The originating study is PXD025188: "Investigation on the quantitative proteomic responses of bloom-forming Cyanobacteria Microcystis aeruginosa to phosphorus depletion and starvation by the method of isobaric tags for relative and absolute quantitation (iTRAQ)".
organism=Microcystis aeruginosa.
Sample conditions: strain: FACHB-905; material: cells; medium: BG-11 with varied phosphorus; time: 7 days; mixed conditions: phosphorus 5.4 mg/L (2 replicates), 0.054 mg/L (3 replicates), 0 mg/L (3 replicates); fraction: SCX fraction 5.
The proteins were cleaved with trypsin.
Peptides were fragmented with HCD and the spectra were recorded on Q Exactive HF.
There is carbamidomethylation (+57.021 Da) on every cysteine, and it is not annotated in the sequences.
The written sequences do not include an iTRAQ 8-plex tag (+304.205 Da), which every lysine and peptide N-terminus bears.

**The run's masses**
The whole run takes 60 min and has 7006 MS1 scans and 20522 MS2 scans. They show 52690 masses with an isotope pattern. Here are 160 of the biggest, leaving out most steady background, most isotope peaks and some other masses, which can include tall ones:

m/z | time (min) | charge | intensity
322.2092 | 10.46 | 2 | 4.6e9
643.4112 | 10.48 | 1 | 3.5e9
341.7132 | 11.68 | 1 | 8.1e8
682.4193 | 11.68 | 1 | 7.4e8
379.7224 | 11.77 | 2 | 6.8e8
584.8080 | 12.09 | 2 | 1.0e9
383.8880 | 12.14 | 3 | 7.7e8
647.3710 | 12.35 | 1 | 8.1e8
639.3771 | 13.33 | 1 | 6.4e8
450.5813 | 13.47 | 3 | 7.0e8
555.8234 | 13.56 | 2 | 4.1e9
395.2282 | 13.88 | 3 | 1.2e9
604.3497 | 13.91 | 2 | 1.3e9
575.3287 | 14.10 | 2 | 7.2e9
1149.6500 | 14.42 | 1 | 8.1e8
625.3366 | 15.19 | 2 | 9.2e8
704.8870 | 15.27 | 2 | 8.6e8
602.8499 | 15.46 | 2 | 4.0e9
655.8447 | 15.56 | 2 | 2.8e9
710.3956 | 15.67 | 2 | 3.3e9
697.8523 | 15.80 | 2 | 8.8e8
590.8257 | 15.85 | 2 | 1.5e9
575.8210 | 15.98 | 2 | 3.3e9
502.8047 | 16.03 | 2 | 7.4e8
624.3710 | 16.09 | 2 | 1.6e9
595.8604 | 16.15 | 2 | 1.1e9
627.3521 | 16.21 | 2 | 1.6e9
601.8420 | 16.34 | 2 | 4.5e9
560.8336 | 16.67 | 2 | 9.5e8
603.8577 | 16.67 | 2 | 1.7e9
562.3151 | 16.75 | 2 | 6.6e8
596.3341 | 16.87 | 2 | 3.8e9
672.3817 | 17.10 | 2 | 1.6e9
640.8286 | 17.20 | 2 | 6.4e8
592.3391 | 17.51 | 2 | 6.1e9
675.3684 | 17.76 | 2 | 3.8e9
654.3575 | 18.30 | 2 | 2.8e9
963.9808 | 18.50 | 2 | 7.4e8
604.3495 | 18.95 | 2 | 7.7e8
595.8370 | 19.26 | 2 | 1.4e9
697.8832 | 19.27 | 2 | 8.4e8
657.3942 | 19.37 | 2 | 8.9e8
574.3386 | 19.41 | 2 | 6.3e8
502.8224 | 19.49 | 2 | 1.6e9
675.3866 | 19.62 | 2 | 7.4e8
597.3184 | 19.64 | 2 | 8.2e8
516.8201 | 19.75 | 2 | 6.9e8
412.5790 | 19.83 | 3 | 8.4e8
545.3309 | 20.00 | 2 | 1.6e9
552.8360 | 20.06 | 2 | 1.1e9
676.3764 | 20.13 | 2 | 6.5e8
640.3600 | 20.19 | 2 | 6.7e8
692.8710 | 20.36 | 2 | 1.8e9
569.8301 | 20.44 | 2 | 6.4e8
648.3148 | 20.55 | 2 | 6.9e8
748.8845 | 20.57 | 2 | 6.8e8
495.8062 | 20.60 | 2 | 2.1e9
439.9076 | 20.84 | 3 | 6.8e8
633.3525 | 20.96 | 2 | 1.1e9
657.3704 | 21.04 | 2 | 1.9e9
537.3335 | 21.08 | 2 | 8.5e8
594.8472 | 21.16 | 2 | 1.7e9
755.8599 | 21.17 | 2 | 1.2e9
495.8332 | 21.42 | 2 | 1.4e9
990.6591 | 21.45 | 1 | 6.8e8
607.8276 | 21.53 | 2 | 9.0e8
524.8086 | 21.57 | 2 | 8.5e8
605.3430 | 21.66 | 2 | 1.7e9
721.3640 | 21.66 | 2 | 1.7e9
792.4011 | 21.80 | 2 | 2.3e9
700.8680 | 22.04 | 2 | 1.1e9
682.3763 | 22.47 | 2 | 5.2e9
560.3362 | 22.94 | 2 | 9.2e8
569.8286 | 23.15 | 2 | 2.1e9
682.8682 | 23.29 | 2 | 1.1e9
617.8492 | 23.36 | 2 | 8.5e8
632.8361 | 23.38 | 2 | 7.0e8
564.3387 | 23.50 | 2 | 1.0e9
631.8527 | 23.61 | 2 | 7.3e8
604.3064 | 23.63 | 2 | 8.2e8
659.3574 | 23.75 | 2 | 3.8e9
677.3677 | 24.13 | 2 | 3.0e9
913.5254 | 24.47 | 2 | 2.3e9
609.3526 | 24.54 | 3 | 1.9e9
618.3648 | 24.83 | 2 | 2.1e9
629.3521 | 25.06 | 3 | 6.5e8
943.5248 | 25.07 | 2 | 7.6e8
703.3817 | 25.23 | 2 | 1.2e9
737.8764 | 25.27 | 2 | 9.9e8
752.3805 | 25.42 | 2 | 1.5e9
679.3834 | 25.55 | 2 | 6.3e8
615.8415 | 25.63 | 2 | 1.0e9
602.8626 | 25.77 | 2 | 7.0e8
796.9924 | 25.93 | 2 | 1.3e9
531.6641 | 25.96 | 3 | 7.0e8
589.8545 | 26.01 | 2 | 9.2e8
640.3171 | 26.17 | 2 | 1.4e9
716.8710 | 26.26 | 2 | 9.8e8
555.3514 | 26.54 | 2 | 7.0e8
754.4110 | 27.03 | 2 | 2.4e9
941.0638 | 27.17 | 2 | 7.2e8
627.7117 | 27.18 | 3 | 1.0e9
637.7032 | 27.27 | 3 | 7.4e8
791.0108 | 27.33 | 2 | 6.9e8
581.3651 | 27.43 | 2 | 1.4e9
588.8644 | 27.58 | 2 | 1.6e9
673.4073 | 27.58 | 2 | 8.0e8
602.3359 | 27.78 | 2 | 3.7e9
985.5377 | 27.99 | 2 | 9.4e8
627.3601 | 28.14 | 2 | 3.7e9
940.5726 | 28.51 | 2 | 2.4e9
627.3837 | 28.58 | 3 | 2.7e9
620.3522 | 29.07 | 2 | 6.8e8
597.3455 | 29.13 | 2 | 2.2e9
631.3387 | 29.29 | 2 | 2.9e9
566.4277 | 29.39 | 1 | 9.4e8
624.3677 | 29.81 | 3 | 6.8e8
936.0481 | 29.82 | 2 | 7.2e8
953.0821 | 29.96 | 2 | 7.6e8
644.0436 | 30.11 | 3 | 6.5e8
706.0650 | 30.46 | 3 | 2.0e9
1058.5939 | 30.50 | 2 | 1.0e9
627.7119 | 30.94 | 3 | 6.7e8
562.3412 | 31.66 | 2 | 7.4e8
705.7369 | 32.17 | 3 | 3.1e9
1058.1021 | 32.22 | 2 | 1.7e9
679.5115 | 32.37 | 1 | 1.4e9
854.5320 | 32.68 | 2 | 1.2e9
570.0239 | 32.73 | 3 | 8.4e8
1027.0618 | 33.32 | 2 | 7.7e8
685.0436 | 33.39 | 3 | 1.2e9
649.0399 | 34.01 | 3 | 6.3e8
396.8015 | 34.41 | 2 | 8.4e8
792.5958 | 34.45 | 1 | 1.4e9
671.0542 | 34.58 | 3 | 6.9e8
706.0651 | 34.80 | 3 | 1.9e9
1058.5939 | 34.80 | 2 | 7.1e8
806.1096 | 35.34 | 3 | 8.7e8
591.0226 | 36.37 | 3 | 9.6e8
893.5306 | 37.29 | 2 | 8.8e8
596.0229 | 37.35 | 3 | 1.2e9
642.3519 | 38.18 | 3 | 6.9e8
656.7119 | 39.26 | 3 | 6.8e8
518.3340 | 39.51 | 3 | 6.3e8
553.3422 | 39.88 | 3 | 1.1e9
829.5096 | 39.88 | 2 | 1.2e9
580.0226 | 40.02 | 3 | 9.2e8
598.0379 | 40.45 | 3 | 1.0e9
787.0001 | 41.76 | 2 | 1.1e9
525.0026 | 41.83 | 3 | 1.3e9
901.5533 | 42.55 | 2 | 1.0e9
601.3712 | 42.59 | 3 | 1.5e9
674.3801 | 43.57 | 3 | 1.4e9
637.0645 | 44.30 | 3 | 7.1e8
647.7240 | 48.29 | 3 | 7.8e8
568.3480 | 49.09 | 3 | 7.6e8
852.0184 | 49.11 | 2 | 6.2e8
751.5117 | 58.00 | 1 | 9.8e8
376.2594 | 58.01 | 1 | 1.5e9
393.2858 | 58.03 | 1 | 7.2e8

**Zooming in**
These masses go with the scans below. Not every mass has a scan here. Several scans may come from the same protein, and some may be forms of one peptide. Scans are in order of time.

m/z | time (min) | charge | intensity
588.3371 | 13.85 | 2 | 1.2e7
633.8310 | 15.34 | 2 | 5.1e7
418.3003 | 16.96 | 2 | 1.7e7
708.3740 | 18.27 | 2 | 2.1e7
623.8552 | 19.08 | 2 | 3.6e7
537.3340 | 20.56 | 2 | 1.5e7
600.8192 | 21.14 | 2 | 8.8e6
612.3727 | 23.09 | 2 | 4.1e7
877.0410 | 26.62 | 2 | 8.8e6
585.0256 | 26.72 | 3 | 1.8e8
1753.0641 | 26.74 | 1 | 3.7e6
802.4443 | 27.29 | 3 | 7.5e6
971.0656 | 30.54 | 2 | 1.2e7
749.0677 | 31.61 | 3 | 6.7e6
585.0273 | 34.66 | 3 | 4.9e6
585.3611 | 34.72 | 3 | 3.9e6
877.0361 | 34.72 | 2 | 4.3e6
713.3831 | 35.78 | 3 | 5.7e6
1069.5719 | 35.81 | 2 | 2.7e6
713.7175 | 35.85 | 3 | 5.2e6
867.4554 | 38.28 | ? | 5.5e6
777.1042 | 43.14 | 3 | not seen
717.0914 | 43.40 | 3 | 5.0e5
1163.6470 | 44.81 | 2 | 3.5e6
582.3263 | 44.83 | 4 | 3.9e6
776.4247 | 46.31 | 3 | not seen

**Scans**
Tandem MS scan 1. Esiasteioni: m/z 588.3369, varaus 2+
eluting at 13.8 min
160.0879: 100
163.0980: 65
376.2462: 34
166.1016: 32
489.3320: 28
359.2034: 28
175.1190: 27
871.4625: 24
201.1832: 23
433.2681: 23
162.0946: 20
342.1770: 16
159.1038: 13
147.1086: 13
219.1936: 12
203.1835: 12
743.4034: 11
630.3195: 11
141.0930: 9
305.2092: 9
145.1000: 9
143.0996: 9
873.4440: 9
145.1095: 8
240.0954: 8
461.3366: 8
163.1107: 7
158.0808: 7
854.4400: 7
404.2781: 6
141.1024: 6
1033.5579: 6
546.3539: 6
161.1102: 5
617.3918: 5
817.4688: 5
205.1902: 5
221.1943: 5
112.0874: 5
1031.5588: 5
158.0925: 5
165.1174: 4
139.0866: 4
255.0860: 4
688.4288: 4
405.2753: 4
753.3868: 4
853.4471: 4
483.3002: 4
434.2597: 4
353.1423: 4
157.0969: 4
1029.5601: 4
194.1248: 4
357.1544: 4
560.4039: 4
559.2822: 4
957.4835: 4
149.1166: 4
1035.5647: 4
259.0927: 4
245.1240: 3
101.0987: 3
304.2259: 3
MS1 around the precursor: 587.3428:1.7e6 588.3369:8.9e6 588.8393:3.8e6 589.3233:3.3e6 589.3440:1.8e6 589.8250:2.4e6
Peptide: QIAAEPSR
Conf.: 99%
Alternative assignments: -
From: aspartate kinase (MAE_49560, B0JW35)
Matched peaks: {"175.12": "y1", "359.20": "y3", "559.28": "y5", "630.32": "y6", "743.40": "y7", "433.27": "b1", "546.35": "b2", "617.39": "b3", "688.43": "b4", "817.47": "b5", "158.09": "y1-NH3", "245.12": "y2-NH3", "342.18": "y3-NH3", "405.28": "a1", "112.09": "immonium R-NH3"}

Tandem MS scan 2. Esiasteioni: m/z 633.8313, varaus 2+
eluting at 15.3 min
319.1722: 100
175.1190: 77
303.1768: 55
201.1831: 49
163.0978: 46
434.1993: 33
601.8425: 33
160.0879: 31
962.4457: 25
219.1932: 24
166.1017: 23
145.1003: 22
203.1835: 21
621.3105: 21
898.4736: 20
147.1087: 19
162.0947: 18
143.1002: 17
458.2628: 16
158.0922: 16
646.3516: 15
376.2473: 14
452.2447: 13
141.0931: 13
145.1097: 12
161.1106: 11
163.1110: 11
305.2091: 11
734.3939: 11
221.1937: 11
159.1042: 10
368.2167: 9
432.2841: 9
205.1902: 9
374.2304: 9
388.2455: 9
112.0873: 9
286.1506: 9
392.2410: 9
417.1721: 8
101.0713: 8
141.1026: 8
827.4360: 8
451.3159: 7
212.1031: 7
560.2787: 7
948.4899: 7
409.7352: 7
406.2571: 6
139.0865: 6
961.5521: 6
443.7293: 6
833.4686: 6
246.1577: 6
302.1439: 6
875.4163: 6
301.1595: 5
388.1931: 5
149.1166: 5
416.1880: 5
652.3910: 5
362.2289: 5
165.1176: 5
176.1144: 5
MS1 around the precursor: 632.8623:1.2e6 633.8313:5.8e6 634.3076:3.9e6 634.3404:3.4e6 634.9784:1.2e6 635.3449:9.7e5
Peptide: SGGDLVN(deam)GSR
Conf.: 99%
Alternative assignments: -
From: Methionyl-tRNA formyltransferase (fmt, B0JY70)
Matched peaks: {"175.12": "y1", "319.17": "y3", "434.20": "y4", "646.35": "y6", "875.42": "y9", "392.24": "b1", "621.31": "b4", "734.39": "b5", "833.47": "b6", "948.49": "b7", "158.09": "y1-NH3", "301.16": "y3-H2O", "302.14": "y3-NH3", "416.19": "y4-H2O", "417.17": "y4-NH3", "112.09": "immonium R-NH3", "305.21": "whole tag"}

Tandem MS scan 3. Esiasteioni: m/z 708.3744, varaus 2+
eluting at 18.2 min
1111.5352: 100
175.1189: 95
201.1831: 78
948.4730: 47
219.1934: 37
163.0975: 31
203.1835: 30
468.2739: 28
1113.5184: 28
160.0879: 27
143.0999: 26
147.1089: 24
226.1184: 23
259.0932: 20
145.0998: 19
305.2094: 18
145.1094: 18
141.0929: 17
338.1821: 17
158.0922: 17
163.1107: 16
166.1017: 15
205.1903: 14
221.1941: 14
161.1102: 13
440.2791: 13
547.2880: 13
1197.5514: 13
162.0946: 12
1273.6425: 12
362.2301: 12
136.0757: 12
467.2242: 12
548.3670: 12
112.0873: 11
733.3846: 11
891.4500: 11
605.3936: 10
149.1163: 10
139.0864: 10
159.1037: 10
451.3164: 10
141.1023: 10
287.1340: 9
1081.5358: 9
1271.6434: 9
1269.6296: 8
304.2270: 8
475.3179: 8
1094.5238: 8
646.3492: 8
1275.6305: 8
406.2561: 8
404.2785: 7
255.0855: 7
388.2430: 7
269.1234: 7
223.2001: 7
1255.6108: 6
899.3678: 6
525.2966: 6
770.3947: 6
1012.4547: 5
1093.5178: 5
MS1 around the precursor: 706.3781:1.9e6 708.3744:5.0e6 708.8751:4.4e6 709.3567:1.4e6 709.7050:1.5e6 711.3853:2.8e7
Peptide: YGGTSVGSVER
Conf.: 99%
Alternative assignments: -
From: aspartate kinase (MAE_49560, B0JW35)
Matched peaks: {"175.12": "y1", "547.29": "y5", "646.35": "y6", "733.38": "y7", "891.45": "y9", "948.47": "y10", "468.27": "b1", "525.30": "b2", "770.39": "b5", "158.09": "y1-NH3", "287.13": "y2-NH3", "440.28": "a1", "112.09": "immonium R-NH3", "136.08": "immonium Y", "305.21": "whole tag"}

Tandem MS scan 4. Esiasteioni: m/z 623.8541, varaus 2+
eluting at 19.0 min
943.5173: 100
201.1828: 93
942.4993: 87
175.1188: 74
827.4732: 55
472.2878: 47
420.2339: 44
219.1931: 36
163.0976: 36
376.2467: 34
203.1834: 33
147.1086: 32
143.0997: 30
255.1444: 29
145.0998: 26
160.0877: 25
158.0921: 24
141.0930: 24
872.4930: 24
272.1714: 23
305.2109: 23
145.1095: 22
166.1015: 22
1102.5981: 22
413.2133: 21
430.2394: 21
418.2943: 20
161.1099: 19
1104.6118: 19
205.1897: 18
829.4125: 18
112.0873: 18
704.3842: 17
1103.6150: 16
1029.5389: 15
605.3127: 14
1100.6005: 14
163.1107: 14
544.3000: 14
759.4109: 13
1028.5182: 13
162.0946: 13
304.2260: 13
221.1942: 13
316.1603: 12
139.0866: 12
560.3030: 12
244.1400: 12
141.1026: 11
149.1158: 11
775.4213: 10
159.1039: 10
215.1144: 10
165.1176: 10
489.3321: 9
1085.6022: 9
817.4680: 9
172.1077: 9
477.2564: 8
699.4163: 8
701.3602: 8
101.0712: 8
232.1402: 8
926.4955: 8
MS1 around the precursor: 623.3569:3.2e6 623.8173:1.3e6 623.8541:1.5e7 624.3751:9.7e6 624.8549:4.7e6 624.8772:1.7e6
Peptide: DGAGVLPTGR
Conf.: 99%
Alternative assignments: -
From: magnesium chelatase (chlH, B0JKC5)
Matched peaks: {"175.12": "y1", "232.14": "y2", "430.24": "y4", "272.17": "y5²⁺", "699.42": "y7", "827.47": "y9", "420.23": "b1", "477.26": "b2", "605.31": "b4", "704.38": "b5", "817.47": "b6", "158.09": "y1-NH3", "215.11": "y2-NH3", "316.16": "y3-NH3", "413.21": "y4-NH3", "112.09": "immonium R-NH3", "305.21": "whole tag"}

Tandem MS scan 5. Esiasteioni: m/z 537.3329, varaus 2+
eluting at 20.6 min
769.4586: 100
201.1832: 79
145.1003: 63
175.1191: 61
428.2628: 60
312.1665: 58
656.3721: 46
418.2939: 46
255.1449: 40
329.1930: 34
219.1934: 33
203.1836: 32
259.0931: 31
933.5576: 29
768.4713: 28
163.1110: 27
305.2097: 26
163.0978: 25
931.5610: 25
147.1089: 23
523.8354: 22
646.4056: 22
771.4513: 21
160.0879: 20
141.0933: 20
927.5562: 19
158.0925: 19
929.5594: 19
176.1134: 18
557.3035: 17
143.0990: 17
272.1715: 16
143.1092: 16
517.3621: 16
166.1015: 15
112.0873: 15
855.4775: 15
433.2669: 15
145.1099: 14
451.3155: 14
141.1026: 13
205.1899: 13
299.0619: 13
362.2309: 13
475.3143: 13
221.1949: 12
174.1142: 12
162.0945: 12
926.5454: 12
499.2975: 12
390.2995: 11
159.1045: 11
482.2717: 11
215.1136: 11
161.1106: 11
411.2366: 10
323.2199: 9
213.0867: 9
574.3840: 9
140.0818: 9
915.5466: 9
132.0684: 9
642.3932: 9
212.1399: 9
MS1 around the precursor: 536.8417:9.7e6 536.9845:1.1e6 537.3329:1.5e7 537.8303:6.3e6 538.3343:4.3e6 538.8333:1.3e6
Peptide: unknown

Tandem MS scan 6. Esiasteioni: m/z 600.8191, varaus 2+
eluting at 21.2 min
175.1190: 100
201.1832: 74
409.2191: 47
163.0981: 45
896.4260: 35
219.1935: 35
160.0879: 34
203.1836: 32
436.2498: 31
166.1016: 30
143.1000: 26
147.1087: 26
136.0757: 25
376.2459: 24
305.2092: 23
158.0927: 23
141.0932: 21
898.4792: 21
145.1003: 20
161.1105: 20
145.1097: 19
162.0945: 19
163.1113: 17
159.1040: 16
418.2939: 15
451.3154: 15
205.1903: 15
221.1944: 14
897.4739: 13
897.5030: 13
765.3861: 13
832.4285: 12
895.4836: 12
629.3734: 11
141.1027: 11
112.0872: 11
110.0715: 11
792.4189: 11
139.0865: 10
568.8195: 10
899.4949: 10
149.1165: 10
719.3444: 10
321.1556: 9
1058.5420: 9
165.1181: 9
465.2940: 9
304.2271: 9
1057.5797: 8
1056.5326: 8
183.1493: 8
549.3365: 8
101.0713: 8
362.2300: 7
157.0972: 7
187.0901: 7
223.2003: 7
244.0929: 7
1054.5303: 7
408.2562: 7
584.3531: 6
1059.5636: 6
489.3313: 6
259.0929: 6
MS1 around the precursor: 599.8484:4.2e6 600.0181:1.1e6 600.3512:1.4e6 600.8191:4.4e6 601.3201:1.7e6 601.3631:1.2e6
Peptide: MIQDAYR
Conf.: 90%
Alternative assignments: -
From: T6SS Phospholipase effector Tle1-like catalytic domain-containing protein (MAE_60080, B0JJX6)
Matched peaks: {"175.12": "y1", "409.22": "y3", "765.39": "y6", "436.25": "b1", "549.34": "b2", "792.42": "b4", "158.09": "y1-NH3", "321.16": "y2-NH3", "408.26": "a1", "101.07": "immonium Q", "112.09": "immonium R-NH3", "136.08": "immonium Y", "305.21": "whole tag"}

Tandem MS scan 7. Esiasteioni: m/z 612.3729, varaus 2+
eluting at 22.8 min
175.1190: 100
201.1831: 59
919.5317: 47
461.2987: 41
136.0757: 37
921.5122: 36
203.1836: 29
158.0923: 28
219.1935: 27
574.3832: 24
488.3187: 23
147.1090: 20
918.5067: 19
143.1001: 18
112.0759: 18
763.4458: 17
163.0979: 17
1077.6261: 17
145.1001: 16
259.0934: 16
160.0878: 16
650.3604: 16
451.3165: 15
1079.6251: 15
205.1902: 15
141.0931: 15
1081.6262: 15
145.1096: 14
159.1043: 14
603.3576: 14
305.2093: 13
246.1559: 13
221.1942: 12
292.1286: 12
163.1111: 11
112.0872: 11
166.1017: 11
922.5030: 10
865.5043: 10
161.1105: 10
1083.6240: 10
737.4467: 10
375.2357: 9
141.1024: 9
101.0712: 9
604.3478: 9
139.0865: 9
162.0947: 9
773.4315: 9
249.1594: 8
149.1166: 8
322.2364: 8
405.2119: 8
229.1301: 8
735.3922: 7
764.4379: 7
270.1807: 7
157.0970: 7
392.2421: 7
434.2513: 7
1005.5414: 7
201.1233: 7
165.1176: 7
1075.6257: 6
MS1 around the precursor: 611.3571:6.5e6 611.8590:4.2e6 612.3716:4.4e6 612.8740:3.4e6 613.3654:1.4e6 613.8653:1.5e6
Peptide: VGINIFTR
Conf.: 80%
Alternative assignments: -
From: Avidin (AVD, P02701, Gallus gallus), a common contaminant, if the peptide is right
Matched peaks: {"175.12": "y1", "650.36": "y5", "763.45": "y6", "461.30": "b2", "574.38": "b3", "158.09": "y1-NH3", "603.36": "precursor-H2O²⁺", "112.09": "immonium R-NH3", "305.21": "whole tag"}

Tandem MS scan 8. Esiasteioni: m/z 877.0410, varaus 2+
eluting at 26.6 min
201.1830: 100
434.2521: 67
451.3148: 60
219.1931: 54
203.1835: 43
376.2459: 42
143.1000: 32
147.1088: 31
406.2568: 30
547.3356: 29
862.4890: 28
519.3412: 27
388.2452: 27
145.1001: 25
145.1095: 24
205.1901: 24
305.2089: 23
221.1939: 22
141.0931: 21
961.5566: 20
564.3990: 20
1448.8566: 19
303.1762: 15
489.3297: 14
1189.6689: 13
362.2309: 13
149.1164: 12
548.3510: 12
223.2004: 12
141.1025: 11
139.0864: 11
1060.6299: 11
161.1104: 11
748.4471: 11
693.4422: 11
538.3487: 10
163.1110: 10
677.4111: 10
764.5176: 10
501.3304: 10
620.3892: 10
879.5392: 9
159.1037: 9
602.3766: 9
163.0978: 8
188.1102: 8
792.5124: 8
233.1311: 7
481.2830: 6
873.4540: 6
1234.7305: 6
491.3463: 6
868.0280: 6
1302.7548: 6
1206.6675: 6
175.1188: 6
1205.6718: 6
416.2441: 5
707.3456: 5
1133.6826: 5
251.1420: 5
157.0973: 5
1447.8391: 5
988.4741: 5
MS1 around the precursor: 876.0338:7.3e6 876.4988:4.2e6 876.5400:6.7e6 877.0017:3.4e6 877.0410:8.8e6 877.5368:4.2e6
Peptide: TLTGANVVELK
Conf.: 90%
Alternative assignments: -
From: ATP synthase subunit delta (atpH, B0JWV0)
Matched peaks: {"451.31": "y1", "564.40": "y2", "693.44": "y3", "792.51": "y4", "1133.68": "y8", "1234.73": "y9", "406.26": "b1", "519.34": "b2", "620.39": "b3", "677.41": "b4", "748.45": "b5", "862.49": "b6", "961.56": "b7", "1060.63": "b8", "1189.67": "b9", "1302.75": "b10", "501.33": "b2-H2O", "602.38": "b3-H2O", "491.35": "a2", "868.03": "precursor-H2O²⁺", "305.21": "whole tag"}

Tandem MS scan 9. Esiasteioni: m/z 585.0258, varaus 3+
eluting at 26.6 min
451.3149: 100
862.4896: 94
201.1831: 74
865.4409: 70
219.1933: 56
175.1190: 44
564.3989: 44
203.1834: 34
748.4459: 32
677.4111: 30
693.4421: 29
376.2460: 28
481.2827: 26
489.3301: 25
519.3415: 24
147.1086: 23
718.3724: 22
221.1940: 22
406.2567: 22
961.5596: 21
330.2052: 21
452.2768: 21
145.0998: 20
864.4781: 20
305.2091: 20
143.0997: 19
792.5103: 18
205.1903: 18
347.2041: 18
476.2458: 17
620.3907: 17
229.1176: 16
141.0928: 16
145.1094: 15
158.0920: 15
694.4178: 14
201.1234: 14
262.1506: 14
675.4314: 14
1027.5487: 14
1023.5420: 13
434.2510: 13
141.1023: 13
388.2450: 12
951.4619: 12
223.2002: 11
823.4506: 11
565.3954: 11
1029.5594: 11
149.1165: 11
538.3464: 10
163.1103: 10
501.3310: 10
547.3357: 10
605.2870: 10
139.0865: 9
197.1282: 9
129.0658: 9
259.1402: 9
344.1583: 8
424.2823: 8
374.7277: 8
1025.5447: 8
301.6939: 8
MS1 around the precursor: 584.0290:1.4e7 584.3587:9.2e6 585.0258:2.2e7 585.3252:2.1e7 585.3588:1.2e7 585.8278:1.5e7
The same neutral mass as scan 8, in a different charge state and at about the same time. Shared peaks include scan 8's b4, b5, b6, b7, y1, y2, y3 and y4.
Peptide: TLTGANVVELK
Conf.: 99%
Alternative assignments: -
From: ATP synthase subunit delta (atpH, B0JWV0)
Matched peaks: {"451.31": "y1", "564.40": "y2", "693.44": "y3", "792.51": "y4", "406.26": "b1", "519.34": "b2", "620.39": "b3", "677.41": "b4", "748.45": "b5", "862.49": "b6", "961.56": "b7", "675.43": "y3-H2O", "388.25": "y4-NH3²⁺", "501.33": "b2-H2O", "305.21": "whole tag"}

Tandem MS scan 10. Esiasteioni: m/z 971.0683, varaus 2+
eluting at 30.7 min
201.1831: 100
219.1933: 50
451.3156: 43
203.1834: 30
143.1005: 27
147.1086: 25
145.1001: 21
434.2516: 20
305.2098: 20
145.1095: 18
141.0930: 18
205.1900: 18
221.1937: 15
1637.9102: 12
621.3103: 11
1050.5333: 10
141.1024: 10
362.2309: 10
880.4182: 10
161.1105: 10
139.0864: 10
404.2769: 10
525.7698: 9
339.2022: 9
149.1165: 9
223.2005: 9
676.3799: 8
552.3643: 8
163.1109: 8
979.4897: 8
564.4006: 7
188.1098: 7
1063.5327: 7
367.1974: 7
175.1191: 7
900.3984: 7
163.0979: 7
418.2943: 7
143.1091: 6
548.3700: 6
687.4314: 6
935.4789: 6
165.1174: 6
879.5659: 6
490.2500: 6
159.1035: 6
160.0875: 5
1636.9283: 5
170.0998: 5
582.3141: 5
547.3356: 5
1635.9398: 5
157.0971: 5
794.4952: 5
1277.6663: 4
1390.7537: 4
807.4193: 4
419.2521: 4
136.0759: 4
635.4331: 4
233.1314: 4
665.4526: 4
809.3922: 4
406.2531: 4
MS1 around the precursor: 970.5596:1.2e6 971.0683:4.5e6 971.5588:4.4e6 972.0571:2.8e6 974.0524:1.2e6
Peptide: GGSDTSAVALAAALK isolated at M+1
Conf.: 90%
Alternative assignments: -
From: aspartate kinase (MAE_49560, B0JW35)
Matched peaks: {"451.32": "y1", "564.40": "y2", "635.43": "y3", "362.23": "b1", "419.25": "b2", "621.31": "b4", "809.39": "b6", "880.42": "b7", "979.49": "b8", "1050.53": "b9", "305.21": "whole tag"}

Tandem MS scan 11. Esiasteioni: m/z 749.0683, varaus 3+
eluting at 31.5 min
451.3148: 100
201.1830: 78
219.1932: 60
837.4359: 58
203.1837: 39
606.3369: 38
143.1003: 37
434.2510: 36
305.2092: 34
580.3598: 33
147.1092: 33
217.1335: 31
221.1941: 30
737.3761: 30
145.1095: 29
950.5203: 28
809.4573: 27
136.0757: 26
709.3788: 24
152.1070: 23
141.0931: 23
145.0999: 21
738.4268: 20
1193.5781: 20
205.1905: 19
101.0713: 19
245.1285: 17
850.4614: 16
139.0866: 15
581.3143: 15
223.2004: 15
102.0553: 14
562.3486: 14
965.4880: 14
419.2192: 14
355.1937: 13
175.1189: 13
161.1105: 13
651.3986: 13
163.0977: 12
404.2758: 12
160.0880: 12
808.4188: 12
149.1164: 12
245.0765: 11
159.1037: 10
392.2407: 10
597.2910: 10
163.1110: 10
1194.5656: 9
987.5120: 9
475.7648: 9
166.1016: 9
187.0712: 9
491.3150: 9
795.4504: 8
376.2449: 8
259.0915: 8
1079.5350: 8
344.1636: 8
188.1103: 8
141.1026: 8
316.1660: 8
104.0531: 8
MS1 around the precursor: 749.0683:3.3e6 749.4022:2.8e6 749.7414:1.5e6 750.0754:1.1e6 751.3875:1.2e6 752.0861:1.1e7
Peptide: EFQQIIADEATNEK isolated at M+1
Conf.: 99%
Alternative assignments: -
From: magnesium chelatase (chlH, B0JKC5)
Matched peaks: {"451.31": "y1", "580.36": "y2", "795.45": "y4", "434.25": "b1", "581.31": "b2", "709.38": "b3", "837.44": "b4", "950.52": "b5", "562.35": "y2-H2O", "101.07": "immonium Q", "102.06": "immonium E", "305.21": "whole tag"}

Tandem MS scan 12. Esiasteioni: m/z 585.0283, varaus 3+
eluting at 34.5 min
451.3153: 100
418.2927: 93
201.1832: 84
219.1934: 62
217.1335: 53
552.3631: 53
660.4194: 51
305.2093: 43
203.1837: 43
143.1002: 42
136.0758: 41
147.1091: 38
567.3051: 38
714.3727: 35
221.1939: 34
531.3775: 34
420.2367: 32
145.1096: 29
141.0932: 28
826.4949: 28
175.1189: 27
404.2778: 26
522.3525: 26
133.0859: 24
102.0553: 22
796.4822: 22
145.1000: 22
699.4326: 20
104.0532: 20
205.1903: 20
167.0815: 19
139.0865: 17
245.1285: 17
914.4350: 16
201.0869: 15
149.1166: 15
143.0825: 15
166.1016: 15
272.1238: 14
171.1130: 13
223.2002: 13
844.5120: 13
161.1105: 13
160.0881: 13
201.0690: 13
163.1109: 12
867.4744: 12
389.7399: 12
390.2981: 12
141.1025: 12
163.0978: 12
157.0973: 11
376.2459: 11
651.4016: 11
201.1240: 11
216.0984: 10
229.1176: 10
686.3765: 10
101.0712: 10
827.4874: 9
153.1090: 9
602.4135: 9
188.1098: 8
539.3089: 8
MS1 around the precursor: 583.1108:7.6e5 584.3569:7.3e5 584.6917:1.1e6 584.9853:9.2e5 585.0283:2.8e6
Peptide: IIEPSLPFTK
Conf.: 99%
Alternative assignments: -
From: Novel STAND NTPase 3 domain-containing protein (MAE_58060, B0JIS0)
Matched peaks: {"451.32": "y1", "552.36": "y2", "699.43": "y3", "796.48": "y4", "418.29": "b1", "531.38": "b2", "660.42": "b3", "389.74": "y4-H2O²⁺", "826.49": "b5-H2O", "390.30": "a1", "102.06": "immonium E", "305.21": "whole tag"}

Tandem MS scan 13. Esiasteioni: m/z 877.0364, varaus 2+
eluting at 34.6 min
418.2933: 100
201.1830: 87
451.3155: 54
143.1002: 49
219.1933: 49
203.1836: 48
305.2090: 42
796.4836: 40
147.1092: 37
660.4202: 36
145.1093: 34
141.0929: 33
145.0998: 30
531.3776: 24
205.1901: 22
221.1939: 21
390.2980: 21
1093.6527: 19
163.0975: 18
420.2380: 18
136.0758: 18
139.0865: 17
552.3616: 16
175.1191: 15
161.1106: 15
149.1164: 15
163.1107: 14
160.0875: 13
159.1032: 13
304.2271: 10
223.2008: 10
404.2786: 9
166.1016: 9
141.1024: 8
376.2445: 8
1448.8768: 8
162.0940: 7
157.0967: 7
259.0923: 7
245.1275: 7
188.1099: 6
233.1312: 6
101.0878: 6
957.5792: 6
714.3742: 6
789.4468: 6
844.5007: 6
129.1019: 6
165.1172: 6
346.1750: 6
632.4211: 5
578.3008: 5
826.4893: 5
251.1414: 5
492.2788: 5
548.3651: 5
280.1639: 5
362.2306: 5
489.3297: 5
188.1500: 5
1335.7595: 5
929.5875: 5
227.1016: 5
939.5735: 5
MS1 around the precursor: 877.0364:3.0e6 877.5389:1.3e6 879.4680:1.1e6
The same neutral mass as scan 12, in a different charge state and at about the same time. Recurring here: scan 12's b1, b2, b3, y1, y2 and y4.
Peptide: IIEPSLPFTK
Conf.: 99%
Alternative assignments: -
From: Novel STAND NTPase 3 domain-containing protein (MAE_58060, B0JIS0)
Matched peaks: {"451.32": "y1", "552.36": "y2", "796.48": "y4", "1093.65": "y7", "1335.76": "y9", "418.29": "b1", "531.38": "b2", "660.42": "b3", "844.50": "b5", "957.58": "b6", "826.49": "b5-H2O", "939.57": "b6-H2O", "390.30": "a1", "632.42": "a3", "929.59": "a6", "346.18": "int PFT", "305.21": "whole tag"}

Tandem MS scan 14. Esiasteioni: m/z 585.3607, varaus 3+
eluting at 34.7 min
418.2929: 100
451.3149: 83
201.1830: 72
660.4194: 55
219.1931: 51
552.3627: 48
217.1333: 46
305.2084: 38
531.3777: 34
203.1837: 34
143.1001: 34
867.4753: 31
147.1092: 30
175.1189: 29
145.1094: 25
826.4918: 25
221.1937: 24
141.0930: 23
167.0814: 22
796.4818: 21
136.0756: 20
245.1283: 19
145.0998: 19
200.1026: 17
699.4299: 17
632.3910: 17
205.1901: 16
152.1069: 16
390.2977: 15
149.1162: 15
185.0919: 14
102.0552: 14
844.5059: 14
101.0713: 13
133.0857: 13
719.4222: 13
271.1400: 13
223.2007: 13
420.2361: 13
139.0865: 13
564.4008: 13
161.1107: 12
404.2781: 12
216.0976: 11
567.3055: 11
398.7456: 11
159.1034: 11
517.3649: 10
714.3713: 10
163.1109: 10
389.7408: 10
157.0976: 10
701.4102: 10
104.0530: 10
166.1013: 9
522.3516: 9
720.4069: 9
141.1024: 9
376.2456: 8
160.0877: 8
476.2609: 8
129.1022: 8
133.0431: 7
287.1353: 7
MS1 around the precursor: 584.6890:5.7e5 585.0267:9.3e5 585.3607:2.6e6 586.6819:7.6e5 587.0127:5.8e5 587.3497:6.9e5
Peptide: IIEPSLPFTK isolated at M+1
Conf.: 99%
Alternative assignments: -
From: Novel STAND NTPase 3 domain-containing protein (MAE_58060, B0JIS0)
Matched peaks: {"451.31": "y1", "552.36": "y2", "699.43": "y3", "796.48": "y4", "398.75": "y4²⁺", "418.29": "b1", "531.38": "b2", "660.42": "b3", "844.51": "b5", "389.74": "y4-H2O²⁺", "826.49": "b5-H2O", "390.30": "a1", "102.06": "immonium E", "305.21": "whole tag"}

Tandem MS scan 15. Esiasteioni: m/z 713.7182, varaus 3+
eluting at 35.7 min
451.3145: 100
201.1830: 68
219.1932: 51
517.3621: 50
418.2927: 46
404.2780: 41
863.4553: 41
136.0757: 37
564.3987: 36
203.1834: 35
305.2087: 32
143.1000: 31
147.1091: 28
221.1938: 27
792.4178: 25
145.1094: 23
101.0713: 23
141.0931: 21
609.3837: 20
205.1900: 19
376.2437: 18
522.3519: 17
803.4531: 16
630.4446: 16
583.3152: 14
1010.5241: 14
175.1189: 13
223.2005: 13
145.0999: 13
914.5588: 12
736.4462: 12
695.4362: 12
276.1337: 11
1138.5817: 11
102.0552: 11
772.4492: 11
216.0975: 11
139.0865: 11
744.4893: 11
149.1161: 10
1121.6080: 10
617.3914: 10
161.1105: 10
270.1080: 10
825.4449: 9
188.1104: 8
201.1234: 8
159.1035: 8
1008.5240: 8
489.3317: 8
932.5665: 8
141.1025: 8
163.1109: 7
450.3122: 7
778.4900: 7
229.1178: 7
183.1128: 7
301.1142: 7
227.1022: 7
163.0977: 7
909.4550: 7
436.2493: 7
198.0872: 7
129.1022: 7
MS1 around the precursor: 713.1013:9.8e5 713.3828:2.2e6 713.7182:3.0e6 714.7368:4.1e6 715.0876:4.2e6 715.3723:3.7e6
Peptide: VLCDAFQVEYSAK isolated at M+1
Conf.: 99%
Alternative assignments: -
From: aspartate kinase (MAE_49560, B0JW35)
Matched peaks: {"451.31": "y1", "522.35": "y2", "609.38": "y3", "772.45": "y4", "404.28": "b1", "517.36": "b2", "792.42": "b4", "863.46": "b5", "1010.52": "b6", "1138.58": "b7", "101.07": "immonium Q", "102.06": "immonium E", "136.08": "immonium Y", "305.21": "whole tag"}

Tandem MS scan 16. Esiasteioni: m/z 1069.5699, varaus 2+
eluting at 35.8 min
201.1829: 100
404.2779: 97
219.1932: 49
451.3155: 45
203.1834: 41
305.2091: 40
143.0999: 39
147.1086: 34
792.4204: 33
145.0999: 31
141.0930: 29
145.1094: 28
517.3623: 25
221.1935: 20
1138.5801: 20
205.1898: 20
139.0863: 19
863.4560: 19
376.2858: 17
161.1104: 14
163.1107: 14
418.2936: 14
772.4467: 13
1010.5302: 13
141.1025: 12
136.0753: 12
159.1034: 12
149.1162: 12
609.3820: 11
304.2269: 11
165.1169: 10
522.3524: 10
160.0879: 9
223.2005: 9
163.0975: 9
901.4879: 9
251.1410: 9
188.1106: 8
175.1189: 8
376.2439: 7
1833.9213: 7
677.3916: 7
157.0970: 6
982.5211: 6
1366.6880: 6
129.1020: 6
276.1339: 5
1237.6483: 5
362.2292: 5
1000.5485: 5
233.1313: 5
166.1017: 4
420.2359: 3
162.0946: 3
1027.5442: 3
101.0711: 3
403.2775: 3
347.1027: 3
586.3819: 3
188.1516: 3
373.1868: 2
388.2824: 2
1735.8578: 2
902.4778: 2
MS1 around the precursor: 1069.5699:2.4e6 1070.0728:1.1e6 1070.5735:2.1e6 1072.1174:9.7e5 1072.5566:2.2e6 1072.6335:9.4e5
Peptide: VLCDAFQVEYSAK
Conf.: 99%
Alternative assignments: -
From: aspartate kinase (MAE_49560, B0JW35)
Matched peaks: {"451.32": "y1", "522.35": "y2", "609.38": "y3", "772.45": "y4", "901.49": "y5", "1000.55": "y6", "404.28": "b1", "517.36": "b2", "677.39": "b3", "792.42": "b4", "863.46": "b5", "1010.53": "b6", "1138.58": "b7", "1237.65": "b8", "1366.69": "b9", "376.29": "a1", "982.52": "a6", "347.10": "int CDA", "101.07": "immonium Q", "136.08": "immonium Y", "305.21": "whole tag"}

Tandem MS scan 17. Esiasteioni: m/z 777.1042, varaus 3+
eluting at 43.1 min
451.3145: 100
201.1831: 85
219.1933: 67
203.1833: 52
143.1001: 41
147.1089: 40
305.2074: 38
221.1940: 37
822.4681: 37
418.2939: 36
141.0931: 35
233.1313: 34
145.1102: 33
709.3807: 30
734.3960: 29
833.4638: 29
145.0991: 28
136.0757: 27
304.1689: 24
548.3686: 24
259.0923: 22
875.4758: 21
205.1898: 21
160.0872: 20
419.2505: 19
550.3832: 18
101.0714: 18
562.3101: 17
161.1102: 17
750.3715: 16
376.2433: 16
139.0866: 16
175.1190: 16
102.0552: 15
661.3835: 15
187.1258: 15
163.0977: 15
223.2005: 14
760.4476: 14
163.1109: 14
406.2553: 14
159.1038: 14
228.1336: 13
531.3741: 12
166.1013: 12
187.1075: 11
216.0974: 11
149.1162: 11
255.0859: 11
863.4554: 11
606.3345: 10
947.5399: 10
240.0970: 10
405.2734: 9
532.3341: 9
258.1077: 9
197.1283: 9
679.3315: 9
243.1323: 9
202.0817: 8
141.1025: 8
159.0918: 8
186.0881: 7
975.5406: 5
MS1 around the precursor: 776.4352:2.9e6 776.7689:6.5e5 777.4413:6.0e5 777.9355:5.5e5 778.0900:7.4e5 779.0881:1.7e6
Peptide: TAEQVIEQLCANLTK isolated at M+3
Conf.: 25%
Alternative assignments: -
From: Periplasmic protein (MAE_02320, B0JM37), if the peptide is right
Matched peaks: {"451.31": "y1", "406.26": "b1", "606.33": "b3", "734.40": "b4", "833.46": "b5", "101.07": "immonium Q", "102.06": "immonium E", "305.21": "whole tag"}

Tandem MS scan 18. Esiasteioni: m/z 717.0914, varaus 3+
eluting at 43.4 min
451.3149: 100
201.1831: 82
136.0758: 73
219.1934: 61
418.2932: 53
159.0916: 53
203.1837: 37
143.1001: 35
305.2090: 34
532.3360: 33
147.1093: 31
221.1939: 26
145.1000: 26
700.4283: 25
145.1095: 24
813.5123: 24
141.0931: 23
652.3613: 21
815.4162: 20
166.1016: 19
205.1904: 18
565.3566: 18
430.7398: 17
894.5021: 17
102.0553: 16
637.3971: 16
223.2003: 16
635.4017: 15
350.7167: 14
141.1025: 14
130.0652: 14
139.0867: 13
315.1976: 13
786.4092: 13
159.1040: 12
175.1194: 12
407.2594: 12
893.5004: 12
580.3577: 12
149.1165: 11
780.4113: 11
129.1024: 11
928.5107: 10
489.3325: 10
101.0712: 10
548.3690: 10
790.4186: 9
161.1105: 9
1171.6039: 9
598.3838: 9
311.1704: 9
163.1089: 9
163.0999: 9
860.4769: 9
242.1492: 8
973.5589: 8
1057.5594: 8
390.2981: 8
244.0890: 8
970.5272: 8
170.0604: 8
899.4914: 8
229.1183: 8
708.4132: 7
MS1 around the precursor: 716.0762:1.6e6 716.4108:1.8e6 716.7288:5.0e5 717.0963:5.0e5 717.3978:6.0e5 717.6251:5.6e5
Peptide: INPAILQSLWQEK isolated at M+1
Conf.: 98%
Alternative assignments: -
From: McyD protein (mcyD, B0JPV8)
Matched peaks: {"451.31": "y1", "580.36": "y2", "708.41": "y3", "894.50": "y4", "418.29": "b1", "532.34": "b2", "700.43": "b4", "813.51": "b5", "390.30": "a1", "101.07": "immonium Q", "102.06": "immonium E", "159.09": "immonium W", "305.21": "whole tag"}

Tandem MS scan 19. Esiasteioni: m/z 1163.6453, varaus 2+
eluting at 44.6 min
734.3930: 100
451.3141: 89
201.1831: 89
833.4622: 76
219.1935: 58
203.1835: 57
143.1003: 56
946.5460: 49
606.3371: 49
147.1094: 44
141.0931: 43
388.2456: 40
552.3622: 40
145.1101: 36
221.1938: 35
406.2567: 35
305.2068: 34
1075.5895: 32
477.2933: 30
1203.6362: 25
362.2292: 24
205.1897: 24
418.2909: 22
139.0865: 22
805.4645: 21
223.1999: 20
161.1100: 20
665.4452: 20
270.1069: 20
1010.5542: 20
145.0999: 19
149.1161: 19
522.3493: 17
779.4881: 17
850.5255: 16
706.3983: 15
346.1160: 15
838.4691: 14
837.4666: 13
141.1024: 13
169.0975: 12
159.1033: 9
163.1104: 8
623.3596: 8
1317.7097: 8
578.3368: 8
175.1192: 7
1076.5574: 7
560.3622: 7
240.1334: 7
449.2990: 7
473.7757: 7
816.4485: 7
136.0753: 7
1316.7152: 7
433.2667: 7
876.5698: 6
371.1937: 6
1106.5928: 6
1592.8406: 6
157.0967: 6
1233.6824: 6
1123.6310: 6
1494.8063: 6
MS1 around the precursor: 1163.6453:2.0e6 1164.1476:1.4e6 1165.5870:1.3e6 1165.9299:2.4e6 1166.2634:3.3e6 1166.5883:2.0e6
Peptide: TAEQVIEQLCANLTK
Conf.: 99%
Alternative assignments: -
From: Periplasmic protein (MAE_02320, B0JM37)
Matched peaks: {"451.31": "y1", "552.36": "y2", "665.45": "y3", "779.49": "y4", "850.53": "y5", "1010.55": "y6", "1123.63": "y7", "406.26": "b1", "477.29": "b2", "606.34": "b3", "734.39": "b4", "833.46": "b5", "946.55": "b6", "1075.59": "b7", "1203.64": "b8", "1316.72": "b9", "1233.68": "y8-H2O", "449.30": "a2", "578.34": "a3", "706.40": "a4", "805.46": "a5", "346.12": "int CAN", "1317.71": "b9 M+1"}

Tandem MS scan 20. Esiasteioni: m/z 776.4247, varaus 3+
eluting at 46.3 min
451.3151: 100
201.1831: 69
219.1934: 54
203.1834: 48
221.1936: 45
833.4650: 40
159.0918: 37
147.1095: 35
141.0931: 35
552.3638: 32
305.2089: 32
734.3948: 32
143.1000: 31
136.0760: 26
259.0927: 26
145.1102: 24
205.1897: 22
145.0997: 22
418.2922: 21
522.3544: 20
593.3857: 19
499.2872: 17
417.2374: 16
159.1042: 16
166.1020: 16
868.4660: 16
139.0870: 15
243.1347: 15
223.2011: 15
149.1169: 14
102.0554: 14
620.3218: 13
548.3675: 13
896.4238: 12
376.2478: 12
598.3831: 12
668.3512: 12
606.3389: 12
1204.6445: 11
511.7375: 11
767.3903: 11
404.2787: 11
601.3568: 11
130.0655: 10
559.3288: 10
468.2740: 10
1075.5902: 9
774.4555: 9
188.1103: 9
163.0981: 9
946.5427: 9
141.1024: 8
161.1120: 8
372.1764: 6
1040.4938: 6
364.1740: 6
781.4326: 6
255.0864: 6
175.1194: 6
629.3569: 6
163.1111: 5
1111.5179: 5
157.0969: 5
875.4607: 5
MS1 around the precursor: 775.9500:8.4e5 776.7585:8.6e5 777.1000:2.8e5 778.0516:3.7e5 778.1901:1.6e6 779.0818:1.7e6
Compared with scan 19, this peptide measures about 0.98 Da heavier. Shared peaks include that scan's b3, b4, b5, b6, b7, y1 and y2.
Peptide: TAEQVIEQ(deam)LCANLTK
Conf.: 55%
Alternative assignments: TAEQVIEQLCAN(deam)LTK, 30%
From: Periplasmic protein (MAE_02320, B0JM37)
Matched peaks (best match): {"451.32": "y1", "552.36": "y2", "606.34": "b3", "734.39": "b4", "833.47": "b5", "946.54": "b6", "1075.59": "b7", "1204.64": "b8", "372.18": "int IEQ(deam)", "102.06": "immonium E", "305.21": "whole tag"}

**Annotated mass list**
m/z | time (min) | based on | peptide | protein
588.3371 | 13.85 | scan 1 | QIAAEPSR | aspartate kinase (B0JW35)
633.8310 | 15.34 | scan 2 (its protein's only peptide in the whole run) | SGGDLVN(deam)GSR | fmt (rests on one peptide)
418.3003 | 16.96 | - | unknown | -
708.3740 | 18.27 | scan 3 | YGGTSVGSVER | aspartate kinase (B0JW35)
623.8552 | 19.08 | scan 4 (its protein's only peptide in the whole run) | DGAGVLPTGR | chlH (rests on one peptide)
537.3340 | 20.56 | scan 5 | unknown | -
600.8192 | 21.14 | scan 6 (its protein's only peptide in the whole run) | MIQDAYR | T6SS Phospholipase effector Tle1-like catalytic domain-containing protein (B0JJX6) (rests on one peptide)
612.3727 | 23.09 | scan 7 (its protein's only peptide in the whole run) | VGINIFTR (uncertain) | AVD of Gallus gallus, a contaminant, if the peptide is right (rests on one peptide)
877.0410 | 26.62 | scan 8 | TLTGANVVELK | atpH
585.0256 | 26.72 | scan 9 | TLTGANVVELK | atpH
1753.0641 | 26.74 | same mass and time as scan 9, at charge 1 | TLTGANVVELK | atpH
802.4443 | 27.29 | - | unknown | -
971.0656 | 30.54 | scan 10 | GGSDTSAVALAAALK isolated at M+1 | aspartate kinase (B0JW35)
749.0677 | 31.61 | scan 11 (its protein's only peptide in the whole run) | EFQQIIADEATNEK isolated at M+1 | chlH (rests on one peptide)
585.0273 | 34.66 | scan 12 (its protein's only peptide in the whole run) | IIEPSLPFTK | Novel STAND NTPase 3 domain-containing protein (B0JIS0) (rests on one peptide)
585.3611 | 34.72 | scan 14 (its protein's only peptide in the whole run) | IIEPSLPFTK isolated at M+1 | Novel STAND NTPase 3 domain-containing protein (B0JIS0) (rests on one peptide)
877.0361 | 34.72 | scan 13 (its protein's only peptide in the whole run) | IIEPSLPFTK | Novel STAND NTPase 3 domain-containing protein (B0JIS0) (rests on one peptide)
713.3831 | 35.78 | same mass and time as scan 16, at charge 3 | VLCDAFQVEYSAK | aspartate kinase (B0JW35)
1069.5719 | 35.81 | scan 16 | VLCDAFQVEYSAK | aspartate kinase (B0JW35)
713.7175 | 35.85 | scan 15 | VLCDAFQVEYSAK isolated at M+1 | aspartate kinase (B0JW35)
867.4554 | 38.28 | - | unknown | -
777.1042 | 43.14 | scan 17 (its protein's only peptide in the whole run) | TAEQVIEQLCANLTK isolated at M+3 (only a guess) | Periplasmic protein (B0JM37), if the peptide is right (rests on one peptide)
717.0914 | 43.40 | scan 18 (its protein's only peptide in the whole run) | INPAILQSLWQEK isolated at M+1 | mcyD (rests on one peptide)
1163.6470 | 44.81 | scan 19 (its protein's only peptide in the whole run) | TAEQVIEQLCANLTK | Periplasmic protein (B0JM37) (rests on one peptide)
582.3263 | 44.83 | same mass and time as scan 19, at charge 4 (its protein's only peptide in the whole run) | TAEQVIEQLCANLTK | Periplasmic protein (B0JM37) (rests on one peptide)
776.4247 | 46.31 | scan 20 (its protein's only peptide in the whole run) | TAEQVIEQ(deam)LCANLTK (uncertain) | Periplasmic protein (B0JM37) (rests on one peptide)

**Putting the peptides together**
- Scans 1, 3, 10, 15 and 16: 4 peptides of aspartate kinase (MAE_49560, B0JW35). These scans cover residues 8-18, 56-63, 153-167 and 411-423 of its 601 residues.
- Scans 4 and 11: 2 peptides of magnesium chelatase (chlH, B0JKC5). These scans cover residues 771-784 and 825-834 of its 1221 residues.